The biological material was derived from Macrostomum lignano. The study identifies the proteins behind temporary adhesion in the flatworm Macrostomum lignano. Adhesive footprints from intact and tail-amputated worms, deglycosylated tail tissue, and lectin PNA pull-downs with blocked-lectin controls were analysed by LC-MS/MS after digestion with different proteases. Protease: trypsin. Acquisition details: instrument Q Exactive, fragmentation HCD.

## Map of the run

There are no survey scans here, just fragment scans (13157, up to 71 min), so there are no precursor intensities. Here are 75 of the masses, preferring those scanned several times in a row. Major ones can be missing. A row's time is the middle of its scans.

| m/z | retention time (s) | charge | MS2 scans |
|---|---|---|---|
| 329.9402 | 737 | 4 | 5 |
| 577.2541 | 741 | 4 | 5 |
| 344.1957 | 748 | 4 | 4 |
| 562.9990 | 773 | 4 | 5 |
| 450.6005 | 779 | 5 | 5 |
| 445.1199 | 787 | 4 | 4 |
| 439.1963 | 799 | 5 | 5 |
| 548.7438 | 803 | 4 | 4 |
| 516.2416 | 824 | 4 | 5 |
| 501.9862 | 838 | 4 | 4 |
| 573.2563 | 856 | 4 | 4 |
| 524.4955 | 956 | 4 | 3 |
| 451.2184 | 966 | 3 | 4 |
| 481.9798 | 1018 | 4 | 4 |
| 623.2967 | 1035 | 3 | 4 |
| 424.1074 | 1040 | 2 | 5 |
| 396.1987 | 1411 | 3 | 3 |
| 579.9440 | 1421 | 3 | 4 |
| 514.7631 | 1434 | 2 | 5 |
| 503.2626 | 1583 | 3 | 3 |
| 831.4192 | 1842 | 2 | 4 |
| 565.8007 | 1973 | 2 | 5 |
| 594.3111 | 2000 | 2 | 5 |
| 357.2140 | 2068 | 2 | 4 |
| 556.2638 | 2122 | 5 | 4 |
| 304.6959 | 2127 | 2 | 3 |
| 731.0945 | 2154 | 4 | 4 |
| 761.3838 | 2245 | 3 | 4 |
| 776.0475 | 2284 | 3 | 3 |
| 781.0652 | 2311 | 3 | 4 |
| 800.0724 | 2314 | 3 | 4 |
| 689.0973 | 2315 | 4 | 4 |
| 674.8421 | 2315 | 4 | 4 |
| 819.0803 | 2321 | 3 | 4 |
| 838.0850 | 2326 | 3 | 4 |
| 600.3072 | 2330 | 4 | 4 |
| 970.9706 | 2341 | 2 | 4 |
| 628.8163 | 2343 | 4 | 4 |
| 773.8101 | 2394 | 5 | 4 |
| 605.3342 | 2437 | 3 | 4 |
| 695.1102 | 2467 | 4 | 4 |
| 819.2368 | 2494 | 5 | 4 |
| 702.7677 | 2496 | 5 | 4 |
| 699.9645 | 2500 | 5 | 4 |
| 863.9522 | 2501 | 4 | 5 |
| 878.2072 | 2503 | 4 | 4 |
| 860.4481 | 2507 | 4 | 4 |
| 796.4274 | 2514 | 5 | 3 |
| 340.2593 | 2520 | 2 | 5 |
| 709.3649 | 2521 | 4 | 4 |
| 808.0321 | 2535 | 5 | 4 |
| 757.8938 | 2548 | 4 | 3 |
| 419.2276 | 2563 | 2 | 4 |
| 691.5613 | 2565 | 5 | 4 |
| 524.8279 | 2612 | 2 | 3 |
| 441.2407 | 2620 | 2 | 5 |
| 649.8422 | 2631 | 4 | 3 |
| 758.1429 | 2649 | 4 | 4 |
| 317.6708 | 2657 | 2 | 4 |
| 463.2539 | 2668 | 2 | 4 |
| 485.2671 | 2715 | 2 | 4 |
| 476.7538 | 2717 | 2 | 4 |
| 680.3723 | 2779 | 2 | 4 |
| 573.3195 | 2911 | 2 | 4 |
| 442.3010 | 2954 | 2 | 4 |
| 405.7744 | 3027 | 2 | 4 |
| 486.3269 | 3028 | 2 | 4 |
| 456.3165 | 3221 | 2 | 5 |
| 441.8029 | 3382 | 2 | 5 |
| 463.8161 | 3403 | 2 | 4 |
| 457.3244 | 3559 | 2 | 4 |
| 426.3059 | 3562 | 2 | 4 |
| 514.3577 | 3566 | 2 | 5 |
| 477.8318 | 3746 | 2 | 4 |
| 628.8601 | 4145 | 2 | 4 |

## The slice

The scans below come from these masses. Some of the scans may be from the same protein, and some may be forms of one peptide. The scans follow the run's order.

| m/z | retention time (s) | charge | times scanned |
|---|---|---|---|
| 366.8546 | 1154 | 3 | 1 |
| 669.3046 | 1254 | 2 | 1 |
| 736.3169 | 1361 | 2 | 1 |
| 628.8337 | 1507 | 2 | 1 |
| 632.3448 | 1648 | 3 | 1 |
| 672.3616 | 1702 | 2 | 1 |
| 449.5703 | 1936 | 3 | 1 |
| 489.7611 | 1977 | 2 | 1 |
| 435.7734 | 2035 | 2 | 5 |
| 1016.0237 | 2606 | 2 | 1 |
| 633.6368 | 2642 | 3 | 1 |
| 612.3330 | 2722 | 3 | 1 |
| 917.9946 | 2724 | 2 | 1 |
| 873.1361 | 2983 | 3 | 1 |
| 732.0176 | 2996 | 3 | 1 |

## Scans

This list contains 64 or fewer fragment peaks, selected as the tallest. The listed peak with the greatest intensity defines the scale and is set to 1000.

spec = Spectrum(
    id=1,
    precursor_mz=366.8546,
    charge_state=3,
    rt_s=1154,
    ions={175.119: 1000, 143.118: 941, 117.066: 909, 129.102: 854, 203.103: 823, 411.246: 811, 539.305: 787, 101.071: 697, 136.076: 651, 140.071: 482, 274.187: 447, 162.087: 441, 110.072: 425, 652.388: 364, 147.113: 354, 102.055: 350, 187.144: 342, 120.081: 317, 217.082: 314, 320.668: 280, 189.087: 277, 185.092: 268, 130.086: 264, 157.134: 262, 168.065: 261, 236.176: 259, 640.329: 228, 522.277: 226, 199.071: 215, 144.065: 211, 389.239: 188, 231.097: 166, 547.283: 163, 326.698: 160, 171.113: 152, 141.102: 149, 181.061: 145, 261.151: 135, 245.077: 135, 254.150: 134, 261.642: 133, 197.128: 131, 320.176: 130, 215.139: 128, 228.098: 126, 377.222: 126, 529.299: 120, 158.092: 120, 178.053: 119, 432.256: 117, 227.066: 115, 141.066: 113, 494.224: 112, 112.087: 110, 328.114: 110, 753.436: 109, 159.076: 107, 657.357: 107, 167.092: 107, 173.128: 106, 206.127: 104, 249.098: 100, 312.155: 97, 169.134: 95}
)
Top candidate: TEDTLQHVR (confidence 99%)
Explained peaks: 101.071 [Imm-Q], 102.055 [Imm-E], 110.072 [Imm-H], 112.087 [Imm-R-NH3], 158.092 [y1-NH3], 175.119 [y1], 203.103 [a2], 206.127 [y3++], 231.097 [b2], 261.642 [y4-NH3++], 274.187 [y2], 326.698 [y5++], 328.114 [b3-H2O], 377.222 [y6++], 411.246 [y3], 522.277 [y4-NH3], 539.305 [y4], 652.388 [y5], 753.436 [y6]

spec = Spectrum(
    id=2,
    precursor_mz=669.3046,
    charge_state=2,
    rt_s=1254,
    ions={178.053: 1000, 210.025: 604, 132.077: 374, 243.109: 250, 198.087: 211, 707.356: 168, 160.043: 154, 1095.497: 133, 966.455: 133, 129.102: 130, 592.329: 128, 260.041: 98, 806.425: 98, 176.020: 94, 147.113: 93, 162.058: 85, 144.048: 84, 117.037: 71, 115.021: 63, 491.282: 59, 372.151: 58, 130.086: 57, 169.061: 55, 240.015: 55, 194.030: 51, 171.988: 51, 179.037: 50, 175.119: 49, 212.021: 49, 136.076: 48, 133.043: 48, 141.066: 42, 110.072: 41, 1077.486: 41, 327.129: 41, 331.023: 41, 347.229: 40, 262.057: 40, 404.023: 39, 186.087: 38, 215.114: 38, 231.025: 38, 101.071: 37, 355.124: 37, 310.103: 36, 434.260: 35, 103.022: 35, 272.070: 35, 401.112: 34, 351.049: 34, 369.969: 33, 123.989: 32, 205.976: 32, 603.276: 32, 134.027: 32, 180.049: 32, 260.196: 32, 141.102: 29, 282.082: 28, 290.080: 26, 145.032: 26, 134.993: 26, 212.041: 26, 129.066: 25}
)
Top candidate: [+57.0215]-GQEC[+57.0215]VDTGSSIK (confidence 70%); else another sequence or form (confidence 30%)
Explained peaks: 101.071 [Imm-Q], 129.102 [y1-H2O], 130.086 [y1-NH3], 133.043 [Imm-C(cam)], 147.113 [y1], 215.114 [a2], 243.109 [b2], 260.196 [y2], 347.229 [y3], 355.124 [b3-NH3], 372.151 [b3], 434.260 [y4], 491.282 [y5], 592.329 [y6], 603.276 [y11-H2O++], 707.356 [y7], 806.425 [y8], 966.455 [y9], 1077.486 [y10-H2O], 1095.497 [y10]

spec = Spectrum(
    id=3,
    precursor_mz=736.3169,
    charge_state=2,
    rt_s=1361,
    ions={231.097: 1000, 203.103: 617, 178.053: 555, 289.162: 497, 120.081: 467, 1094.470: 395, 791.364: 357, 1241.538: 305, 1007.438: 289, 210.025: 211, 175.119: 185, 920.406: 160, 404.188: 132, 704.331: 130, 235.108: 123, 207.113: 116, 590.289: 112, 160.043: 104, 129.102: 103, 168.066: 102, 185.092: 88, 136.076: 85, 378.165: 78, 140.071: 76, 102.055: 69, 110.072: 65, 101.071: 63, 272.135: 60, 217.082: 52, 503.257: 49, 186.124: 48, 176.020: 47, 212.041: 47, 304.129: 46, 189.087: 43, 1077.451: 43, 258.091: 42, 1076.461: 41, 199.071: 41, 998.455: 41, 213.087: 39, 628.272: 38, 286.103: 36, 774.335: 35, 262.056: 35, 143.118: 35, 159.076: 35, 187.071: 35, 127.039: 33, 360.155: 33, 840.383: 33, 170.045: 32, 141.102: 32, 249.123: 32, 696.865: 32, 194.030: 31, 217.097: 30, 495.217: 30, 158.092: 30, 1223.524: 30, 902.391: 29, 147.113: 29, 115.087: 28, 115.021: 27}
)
Top candidate: TEFSSESNSVDNR (confidence 99%)
Explained peaks: 102.055 [Imm-E], 120.081 [Imm-F], 158.092 [y1-NH3], 175.119 [y1], 189.087 [internal-SE-CO], 199.071 [internal-SE-H2O], 203.103 [a2], 207.113 [internal-FS-CO], 213.087 [b2-H2O], 217.082 [internal-SE], 217.097 [internal-FS-H2O], 231.097 [b2], 235.108 [internal-FS], 272.135 [y2-NH3], 289.162 [y2], 360.155 [b3-H2O], 378.165 [b3], 404.188 [y3], 495.217 [y9-H2O++], 503.257 [y4], 590.289 [y5], 704.331 [y6], 774.335 [y7-NH3], 791.364 [y7], 902.391 [y8-H2O], 920.406 [y8], 1007.438 [y9], 1076.461 [y10-H2O], 1077.451 [y10-NH3], 1094.470 [y10], 1223.524 [y11-H2O], 1241.538 [y11]

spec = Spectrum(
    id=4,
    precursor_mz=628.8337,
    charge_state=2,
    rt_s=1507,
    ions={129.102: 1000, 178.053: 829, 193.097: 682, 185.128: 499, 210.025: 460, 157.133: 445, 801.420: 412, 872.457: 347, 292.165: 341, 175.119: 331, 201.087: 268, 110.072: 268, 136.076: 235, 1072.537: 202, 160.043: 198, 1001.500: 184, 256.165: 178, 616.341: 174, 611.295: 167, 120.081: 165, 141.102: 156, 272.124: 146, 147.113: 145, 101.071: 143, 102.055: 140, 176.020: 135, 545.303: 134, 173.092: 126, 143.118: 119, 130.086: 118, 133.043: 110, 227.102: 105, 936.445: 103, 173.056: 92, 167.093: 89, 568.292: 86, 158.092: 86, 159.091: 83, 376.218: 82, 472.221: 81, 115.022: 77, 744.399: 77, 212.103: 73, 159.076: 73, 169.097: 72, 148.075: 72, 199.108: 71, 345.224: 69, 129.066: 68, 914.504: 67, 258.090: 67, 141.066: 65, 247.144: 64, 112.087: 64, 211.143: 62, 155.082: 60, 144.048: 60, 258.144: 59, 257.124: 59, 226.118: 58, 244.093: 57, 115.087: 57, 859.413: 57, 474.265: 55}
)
Top candidate: ALAEAGQAAEVAR (confidence 99%)
Explained peaks: 101.071 [Imm-Q], 102.055 [Imm-E], 112.087 [Imm-R-NH3], 157.133 [a2], 158.092 [y1-NH3], 175.119 [y1], 185.128 [b2], 256.165 [b3], 257.124 [internal-AGQ], 272.124 [internal-AEA], 345.224 [y3], 474.265 [y4], 545.303 [y5], 616.341 [y6], 744.399 [y7], 801.420 [y8], 872.457 [y9], 1001.500 [y10], 1072.537 [y11]

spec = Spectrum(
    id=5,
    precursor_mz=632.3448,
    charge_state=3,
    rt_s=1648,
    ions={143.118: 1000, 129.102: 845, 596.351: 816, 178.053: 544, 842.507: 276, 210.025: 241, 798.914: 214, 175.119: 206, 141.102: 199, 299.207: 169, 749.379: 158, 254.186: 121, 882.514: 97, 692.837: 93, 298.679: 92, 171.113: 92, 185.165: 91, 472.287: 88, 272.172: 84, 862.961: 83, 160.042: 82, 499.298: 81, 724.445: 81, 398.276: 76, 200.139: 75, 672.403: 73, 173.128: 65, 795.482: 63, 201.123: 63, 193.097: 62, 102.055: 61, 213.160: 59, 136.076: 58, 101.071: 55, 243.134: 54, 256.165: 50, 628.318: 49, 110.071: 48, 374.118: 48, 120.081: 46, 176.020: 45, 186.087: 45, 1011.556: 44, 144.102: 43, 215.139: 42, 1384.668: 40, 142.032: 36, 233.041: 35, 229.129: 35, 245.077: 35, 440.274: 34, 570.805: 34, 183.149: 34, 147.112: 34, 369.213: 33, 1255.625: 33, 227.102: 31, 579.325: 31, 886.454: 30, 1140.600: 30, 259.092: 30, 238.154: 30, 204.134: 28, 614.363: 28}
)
Top candidate: none found

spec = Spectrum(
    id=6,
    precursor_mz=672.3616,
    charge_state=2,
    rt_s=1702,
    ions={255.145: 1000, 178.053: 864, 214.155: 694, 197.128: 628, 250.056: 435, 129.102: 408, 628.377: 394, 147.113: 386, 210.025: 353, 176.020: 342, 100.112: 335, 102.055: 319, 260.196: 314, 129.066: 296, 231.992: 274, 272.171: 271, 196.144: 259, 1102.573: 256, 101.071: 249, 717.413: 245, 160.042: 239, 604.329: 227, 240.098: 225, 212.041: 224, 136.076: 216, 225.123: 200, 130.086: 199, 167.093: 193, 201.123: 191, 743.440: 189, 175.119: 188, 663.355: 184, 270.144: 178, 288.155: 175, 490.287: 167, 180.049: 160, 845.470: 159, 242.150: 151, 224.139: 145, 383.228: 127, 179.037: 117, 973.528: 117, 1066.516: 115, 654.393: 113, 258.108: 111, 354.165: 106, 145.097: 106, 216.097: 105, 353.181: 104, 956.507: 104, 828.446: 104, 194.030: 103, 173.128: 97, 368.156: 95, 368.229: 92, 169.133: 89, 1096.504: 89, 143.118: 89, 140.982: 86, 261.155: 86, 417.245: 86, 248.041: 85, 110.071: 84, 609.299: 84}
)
Top candidate: QIEQQLNTEIK (confidence 99%)
Explained peaks: 101.071 [a1], 102.055 [Imm-E], 129.102 [y1-H2O], 130.086 [y1-NH3], 147.113 [y1], 214.155 [a2], 224.139 [b2-H2O], 225.123 [b2-NH3], 242.150 [b2], 260.196 [y2], 353.181 [b3-H2O], 354.165 [b3-NH3], 490.287 [y4], 604.329 [y5], 609.299 [b5-H2O], 663.355 [p-H2O++], 717.413 [y6], 828.446 [y7-NH3], 845.470 [y7], 956.507 [y8-NH3], 973.528 [y8], 1066.516 [b9-H2O], 1102.573 [y9]

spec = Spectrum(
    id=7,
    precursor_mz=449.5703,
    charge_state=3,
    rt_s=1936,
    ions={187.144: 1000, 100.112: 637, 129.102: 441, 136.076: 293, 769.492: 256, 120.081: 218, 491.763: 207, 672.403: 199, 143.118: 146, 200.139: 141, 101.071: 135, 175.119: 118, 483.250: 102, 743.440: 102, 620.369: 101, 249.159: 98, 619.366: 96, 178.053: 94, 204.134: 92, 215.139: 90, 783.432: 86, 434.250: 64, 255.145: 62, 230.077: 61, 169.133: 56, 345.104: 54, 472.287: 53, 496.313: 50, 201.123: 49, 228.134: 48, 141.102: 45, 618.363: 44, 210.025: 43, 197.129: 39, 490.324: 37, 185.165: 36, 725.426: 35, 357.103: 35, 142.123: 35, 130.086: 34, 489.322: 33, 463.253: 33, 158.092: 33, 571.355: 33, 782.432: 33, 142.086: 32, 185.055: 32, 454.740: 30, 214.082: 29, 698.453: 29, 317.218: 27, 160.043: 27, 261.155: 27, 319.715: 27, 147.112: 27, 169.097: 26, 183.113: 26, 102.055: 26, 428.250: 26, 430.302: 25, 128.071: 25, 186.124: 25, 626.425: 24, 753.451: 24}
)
Top candidate: unidentified

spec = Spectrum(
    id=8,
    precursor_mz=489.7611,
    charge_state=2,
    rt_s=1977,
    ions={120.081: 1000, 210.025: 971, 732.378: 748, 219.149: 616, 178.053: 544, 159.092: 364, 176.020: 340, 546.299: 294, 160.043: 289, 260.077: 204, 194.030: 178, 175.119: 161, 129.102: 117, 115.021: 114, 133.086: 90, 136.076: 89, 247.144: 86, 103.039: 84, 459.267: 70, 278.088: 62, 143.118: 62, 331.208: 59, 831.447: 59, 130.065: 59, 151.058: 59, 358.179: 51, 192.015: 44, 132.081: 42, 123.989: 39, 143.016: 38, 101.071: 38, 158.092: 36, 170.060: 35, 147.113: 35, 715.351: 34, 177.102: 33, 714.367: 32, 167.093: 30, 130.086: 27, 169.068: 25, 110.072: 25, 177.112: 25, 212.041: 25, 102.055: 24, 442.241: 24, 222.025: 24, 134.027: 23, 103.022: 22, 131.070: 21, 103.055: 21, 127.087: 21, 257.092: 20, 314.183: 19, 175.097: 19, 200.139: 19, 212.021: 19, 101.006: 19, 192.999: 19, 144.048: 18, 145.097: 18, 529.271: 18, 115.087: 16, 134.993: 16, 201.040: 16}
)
Top candidate: FVWSQGVR (confidence 99%)
Explained peaks: 101.071 [Imm-Q], 120.081 [Imm-F], 158.092 [y1-NH3], 159.092 [Imm-W], 175.119 [y1], 219.149 [a2], 247.144 [b2], 314.183 [y3-NH3], 331.208 [y3], 358.179 [y6-NH3++], 442.241 [y4-NH3], 459.267 [y4], 529.271 [y5-NH3], 546.299 [y5], 714.367 [y6-H2O], 715.351 [y6-NH3], 732.378 [y6], 831.447 [y7]

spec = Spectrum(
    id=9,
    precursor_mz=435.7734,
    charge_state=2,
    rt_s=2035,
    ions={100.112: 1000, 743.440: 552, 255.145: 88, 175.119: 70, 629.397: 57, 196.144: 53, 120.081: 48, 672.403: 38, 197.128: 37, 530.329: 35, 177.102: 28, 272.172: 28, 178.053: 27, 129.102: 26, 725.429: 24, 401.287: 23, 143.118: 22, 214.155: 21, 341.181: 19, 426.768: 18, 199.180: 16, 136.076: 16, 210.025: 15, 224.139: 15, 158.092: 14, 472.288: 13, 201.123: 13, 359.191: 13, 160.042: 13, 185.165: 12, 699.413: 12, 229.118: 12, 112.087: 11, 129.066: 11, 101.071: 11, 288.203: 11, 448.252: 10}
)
Top candidate: QIVELLR (confidence 90%)
Explained peaks: 101.071 [a1], 112.087 [Imm-R-NH3], 158.092 [y1-NH3], 175.119 [y1], 214.155 [a2], 224.139 [b2-H2O], 288.203 [y2], 401.287 [y3], 426.768 [p-H2O++], 530.329 [y4], 629.397 [y5]

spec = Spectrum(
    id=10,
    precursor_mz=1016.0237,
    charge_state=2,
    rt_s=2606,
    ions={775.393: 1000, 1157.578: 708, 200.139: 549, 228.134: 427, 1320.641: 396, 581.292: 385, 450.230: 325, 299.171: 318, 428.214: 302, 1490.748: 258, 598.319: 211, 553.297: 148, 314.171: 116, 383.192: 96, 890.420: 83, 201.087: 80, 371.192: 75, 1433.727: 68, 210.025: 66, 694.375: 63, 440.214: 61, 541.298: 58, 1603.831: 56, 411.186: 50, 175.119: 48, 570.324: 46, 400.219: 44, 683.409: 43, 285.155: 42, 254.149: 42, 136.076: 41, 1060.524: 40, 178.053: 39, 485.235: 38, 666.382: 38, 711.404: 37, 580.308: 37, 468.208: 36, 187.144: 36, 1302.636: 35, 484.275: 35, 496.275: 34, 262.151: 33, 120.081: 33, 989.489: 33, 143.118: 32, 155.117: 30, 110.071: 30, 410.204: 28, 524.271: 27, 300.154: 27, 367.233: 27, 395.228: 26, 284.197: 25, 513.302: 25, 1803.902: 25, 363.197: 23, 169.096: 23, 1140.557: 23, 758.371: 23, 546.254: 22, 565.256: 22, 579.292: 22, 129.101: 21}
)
Top candidate: [+57.0215]-GIAELGIYPAVDPLDSTSR (confidence 35%); else another sequence or form (confidence 65%)
Explained peaks: 136.076 [Imm-Y], 169.096 [internal-PA], 175.119 [y1], 200.139 [a2], 201.087 [internal-AE], 228.134 [b2], 262.151 [y2], 284.197 [internal-LGI], 299.171 [b3], 300.154 [internal-ELG], 314.171 [internal-IAE], 363.197 [y3], 371.192 [internal-AELG], 383.192 [internal-PAVD], 400.219 [a4], 410.204 [b4-H2O], 428.214 [b4], 450.230 [y4], 513.302 [a5], 541.298 [b5], 565.256 [y5], 570.324 [a6], 579.292 [y11++], 580.308 [b6-H2O], 598.319 [b6], 683.409 [a7], 711.404 [b7], 758.371 [y7-NH3], 775.393 [y7], 890.420 [y8], 989.489 [y9], 1060.524 [y10], 1140.557 [y11-NH3], 1157.578 [y11], 1302.636 [y12-H2O], 1320.641 [y12], 1433.727 [y13], 1490.748 [y14], 1603.831 [y15], 1803.902 [y17]

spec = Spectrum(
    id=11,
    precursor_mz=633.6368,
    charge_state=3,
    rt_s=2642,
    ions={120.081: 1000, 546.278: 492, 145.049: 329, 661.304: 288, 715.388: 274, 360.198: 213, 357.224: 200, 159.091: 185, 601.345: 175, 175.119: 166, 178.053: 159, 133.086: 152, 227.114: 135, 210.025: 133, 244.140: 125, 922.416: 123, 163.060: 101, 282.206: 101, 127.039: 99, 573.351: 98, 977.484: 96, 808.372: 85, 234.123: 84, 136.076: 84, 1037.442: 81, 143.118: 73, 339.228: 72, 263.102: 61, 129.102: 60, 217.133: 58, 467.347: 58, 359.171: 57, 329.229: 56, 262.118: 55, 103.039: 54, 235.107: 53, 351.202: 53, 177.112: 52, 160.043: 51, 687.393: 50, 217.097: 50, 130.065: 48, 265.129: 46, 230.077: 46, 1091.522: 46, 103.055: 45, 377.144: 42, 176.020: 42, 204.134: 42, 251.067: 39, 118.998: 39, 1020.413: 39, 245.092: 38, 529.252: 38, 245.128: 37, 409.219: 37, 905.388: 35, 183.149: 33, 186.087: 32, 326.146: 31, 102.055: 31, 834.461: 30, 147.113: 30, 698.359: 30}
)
Top candidate: SRLPFNFDNFDWGQR (confidence 99%)
Explained peaks: 120.081 [Imm-F], 159.091 [Imm-W], 175.119 [y1], 186.087 [internal-GQ], 217.133 [internal-PF-CO], 227.114 [b2-NH3], 230.077 [internal-DN], 234.123 [internal-FN-CO], 235.107 [internal-FD-CO], 244.140 [b2], 245.128 [internal-PF], 262.118 [internal-FN], 263.102 [internal-FD], 265.129 [y4-NH3++], 329.229 [a3], 357.224 [b3], 359.171 [internal-PFN], 360.198 [y3], 377.144 [internal-NFD], 529.252 [y4-NH3], 546.278 [y4], 573.351 [a5], 601.345 [b5], 661.304 [y5], 687.393 [a6], 698.359 [b6-NH3], 715.388 [b6], 808.372 [y6], 905.388 [y7-NH3], 922.416 [y7], 977.484 [b8], 1020.413 [y8-NH3], 1037.442 [y8], 1091.522 [b9]

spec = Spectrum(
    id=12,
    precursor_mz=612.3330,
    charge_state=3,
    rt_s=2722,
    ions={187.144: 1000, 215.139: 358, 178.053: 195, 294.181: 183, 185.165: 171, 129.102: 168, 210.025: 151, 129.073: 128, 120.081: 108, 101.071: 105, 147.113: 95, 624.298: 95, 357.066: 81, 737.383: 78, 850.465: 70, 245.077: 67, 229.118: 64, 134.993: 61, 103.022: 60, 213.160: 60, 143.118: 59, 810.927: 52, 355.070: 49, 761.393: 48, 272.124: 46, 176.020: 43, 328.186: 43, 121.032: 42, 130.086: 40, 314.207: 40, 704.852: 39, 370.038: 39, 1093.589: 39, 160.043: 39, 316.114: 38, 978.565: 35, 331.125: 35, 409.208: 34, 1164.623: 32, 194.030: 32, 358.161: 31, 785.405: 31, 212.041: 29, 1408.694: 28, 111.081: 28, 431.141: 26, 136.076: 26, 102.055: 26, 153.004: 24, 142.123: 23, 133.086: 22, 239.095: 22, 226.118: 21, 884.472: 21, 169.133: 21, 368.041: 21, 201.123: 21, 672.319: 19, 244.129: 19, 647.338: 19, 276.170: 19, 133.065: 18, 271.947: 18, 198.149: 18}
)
Top candidate: TLVLDEADKLLSQDFK (confidence 99%)
Explained peaks: 101.071 [Imm-Q], 102.055 [Imm-E], 120.081 [Imm-F], 129.102 [y1-H2O], 130.086 [y1-NH3], 147.113 [y1], 185.165 [internal-LV-CO], 187.144 [a2], 201.123 [internal-LS], 213.160 [internal-LV], 215.139 [b2], 229.118 [internal-LD], 244.129 [internal-DK], 245.077 [internal-DE], 276.170 [y2-H2O], 294.181 [y2], 314.207 [b3], 316.114 [internal-DEA], 328.186 [internal-VLD], 331.125 [internal-SQD], 358.161 [internal-LDE], 409.208 [y3], 431.141 [internal-DEAD], 624.298 [y5], 647.338 [y11++], 704.852 [y12++], 737.383 [y6], 761.393 [y13++], 810.927 [y14++], 850.465 [y7], 978.565 [y8], 1093.589 [y9], 1164.623 [y10], 1408.694 [y12]

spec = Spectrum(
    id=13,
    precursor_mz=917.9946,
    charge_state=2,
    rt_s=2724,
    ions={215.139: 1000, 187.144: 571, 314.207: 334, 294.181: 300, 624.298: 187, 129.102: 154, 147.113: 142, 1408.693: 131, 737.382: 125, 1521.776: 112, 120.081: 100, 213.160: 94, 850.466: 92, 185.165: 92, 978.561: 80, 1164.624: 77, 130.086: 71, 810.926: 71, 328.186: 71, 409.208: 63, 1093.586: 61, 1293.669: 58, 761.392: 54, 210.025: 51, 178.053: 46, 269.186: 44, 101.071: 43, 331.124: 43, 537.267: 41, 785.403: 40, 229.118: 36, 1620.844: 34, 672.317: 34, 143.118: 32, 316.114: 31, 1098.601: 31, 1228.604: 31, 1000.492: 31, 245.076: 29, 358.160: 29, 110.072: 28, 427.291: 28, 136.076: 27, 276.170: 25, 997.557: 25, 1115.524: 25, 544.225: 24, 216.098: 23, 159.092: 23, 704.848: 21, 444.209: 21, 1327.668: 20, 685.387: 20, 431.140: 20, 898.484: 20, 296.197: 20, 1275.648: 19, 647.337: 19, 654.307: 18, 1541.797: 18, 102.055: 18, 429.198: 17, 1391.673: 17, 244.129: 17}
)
Same neutral mass as scan 12, in a different charge state and at about the same time. Shared peaks include that scan's y8, y9, y10, y11++, y12, y12++, y13++ and y14++.
Top candidate: TLVLDEADKLLSQDFK (confidence 99%)
Explained peaks: 101.071 [Imm-Q], 102.055 [Imm-E], 120.081 [Imm-F], 129.102 [y1-H2O], 130.086 [y1-NH3], 147.113 [y1], 185.165 [internal-LV-CO], 187.144 [a2], 213.160 [internal-LV], 215.139 [b2], 216.098 [internal-SQ], 229.118 [internal-LD], 244.129 [internal-DK], 245.076 [internal-DE], 276.170 [y2-H2O], 294.181 [y2], 296.197 [b3-H2O], 314.207 [b3], 316.114 [internal-DEA], 328.186 [internal-VLD], 331.124 [internal-SQD], 358.160 [internal-LDE], 409.208 [y3], 427.291 [b4], 429.198 [internal-LDEA], 431.140 [internal-DEAD], 444.209 [internal-EADK], 537.267 [y4], 624.298 [y5], 647.337 [y11++], 704.848 [y12++], 737.382 [y6], 761.392 [y13++], 810.926 [y14++], 850.466 [y7], 978.561 [y8], 1093.586 [y9], 1098.601 [b10], 1164.624 [y10], 1275.648 [y11-H2O], 1293.669 [y11], 1391.673 [y12-NH3], 1408.693 [y12], 1521.776 [y13], 1541.797 [b14], 1620.844 [y14]

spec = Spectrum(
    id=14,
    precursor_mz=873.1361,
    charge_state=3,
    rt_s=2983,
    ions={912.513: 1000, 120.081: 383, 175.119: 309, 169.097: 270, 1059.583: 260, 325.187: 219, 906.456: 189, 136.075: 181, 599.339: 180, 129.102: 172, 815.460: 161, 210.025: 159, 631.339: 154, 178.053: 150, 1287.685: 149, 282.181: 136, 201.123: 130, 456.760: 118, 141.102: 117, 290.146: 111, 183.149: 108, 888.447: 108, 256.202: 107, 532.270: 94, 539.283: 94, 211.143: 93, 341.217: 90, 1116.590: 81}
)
Top candidate: KLEEVYGSPLNVDLFPAIVLEDR at M+1 (confidence 99%)
Explained peaks: 120.081 [Imm-F], 136.075 [Imm-Y], 141.102 [internal-PA-CO], 169.097 [internal-PA], 175.119 [y1], 183.149 [internal-PL-CO], 211.143 [internal-PL], 282.181 [internal-PAI], 290.146 [y2], 325.187 [internal-PLN], 456.760 [y8++], 532.270 [y4], 539.283 [internal-PLNVD], 599.339 [b5], 631.339 [y5], 815.460 [y7], 888.447 [b8-H2O], 906.456 [b8], 912.513 [y8], 1059.583 [y9], 1116.590 [b10], 1287.685 [y11]

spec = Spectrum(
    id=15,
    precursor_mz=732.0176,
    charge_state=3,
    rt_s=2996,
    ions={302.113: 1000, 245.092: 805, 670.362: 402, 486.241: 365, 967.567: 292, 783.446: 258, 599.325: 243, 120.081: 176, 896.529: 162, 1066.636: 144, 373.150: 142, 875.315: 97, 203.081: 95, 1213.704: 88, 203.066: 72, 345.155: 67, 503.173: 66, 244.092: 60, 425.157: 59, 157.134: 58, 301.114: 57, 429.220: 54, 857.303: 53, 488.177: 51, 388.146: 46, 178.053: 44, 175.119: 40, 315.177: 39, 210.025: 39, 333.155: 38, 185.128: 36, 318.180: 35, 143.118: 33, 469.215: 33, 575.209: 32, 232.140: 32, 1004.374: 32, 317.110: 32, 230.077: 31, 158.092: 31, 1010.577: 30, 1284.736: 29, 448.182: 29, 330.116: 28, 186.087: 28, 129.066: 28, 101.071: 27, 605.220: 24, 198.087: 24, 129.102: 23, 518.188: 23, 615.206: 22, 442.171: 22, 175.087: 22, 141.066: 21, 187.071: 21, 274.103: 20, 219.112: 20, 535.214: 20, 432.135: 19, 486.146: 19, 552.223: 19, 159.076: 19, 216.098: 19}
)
Top candidate: none found

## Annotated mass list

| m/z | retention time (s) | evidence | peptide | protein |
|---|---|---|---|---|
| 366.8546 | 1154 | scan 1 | TEDTLQHVR | VWFA domain-containing protein (A0A267ELE4) |
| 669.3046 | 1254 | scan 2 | [+57.0215]-GQEC[+57.0215]VDTGSSIK (uncertain) | ATP synthase subunit beta (A0A1I8ILV0), if the peptide is right |
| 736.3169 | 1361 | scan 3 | TEFSSESNSVDNR | VWFA domain-containing protein (A0A267ELE4) |
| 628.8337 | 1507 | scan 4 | ALAEAGQAAEVAR | VWFA domain-containing protein (A0A267ELE4) |
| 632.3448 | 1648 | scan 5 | no label | - |
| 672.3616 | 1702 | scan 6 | QIEQQLNTEIK | RNA helicase (A0A1I8IM45) |
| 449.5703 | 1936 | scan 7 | no label | - |
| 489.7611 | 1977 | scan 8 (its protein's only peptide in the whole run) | FVWSQGVR | Large ribosomal subunit protein eL31 (A0A267GV10) (rests on one peptide) |
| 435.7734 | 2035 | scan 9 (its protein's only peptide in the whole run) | QIVELLR | Glutaredoxin domain-containing protein (A0A1I8G8I8) (rests on one peptide) |
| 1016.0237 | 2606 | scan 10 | [+57.0215]-GIAELGIYPAVDPLDSTSR (only a guess) | ATP synthase subunit beta (A0A1I8ILV0), if the peptide is right |
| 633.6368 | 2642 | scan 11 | SRLPFNFDNFDWGQR | VWFA domain-containing protein (A0A267ELE4) |
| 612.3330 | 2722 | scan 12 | TLVLDEADKLLSQDFK | RNA helicase (A0A1I8IM45) |
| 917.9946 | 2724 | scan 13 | TLVLDEADKLLSQDFK | RNA helicase (A0A1I8IM45) |
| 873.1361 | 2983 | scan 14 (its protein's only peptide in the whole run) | KLEEVYGSPLNVDLFPAIVLEDR at M+1 | Ig-like domain-containing protein (A0A1I8G8W8) (rests on one peptide) |
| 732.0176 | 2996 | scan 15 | no label | - |

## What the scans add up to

- Scans 1, 3, 4 and 11: 4 peptides of VWFA domain-containing protein (BOX15_Mlig032082g1, A0A267ELE4). These scans cover residues 51-65, 95-103, 187-199 and 359-371 of its 447 residues.
- Scans 6, 12 and 13: 2 peptides of RNA helicase (A0A1I8IM45). These scans cover residues 183-198 and 389-399 of its 448 residues.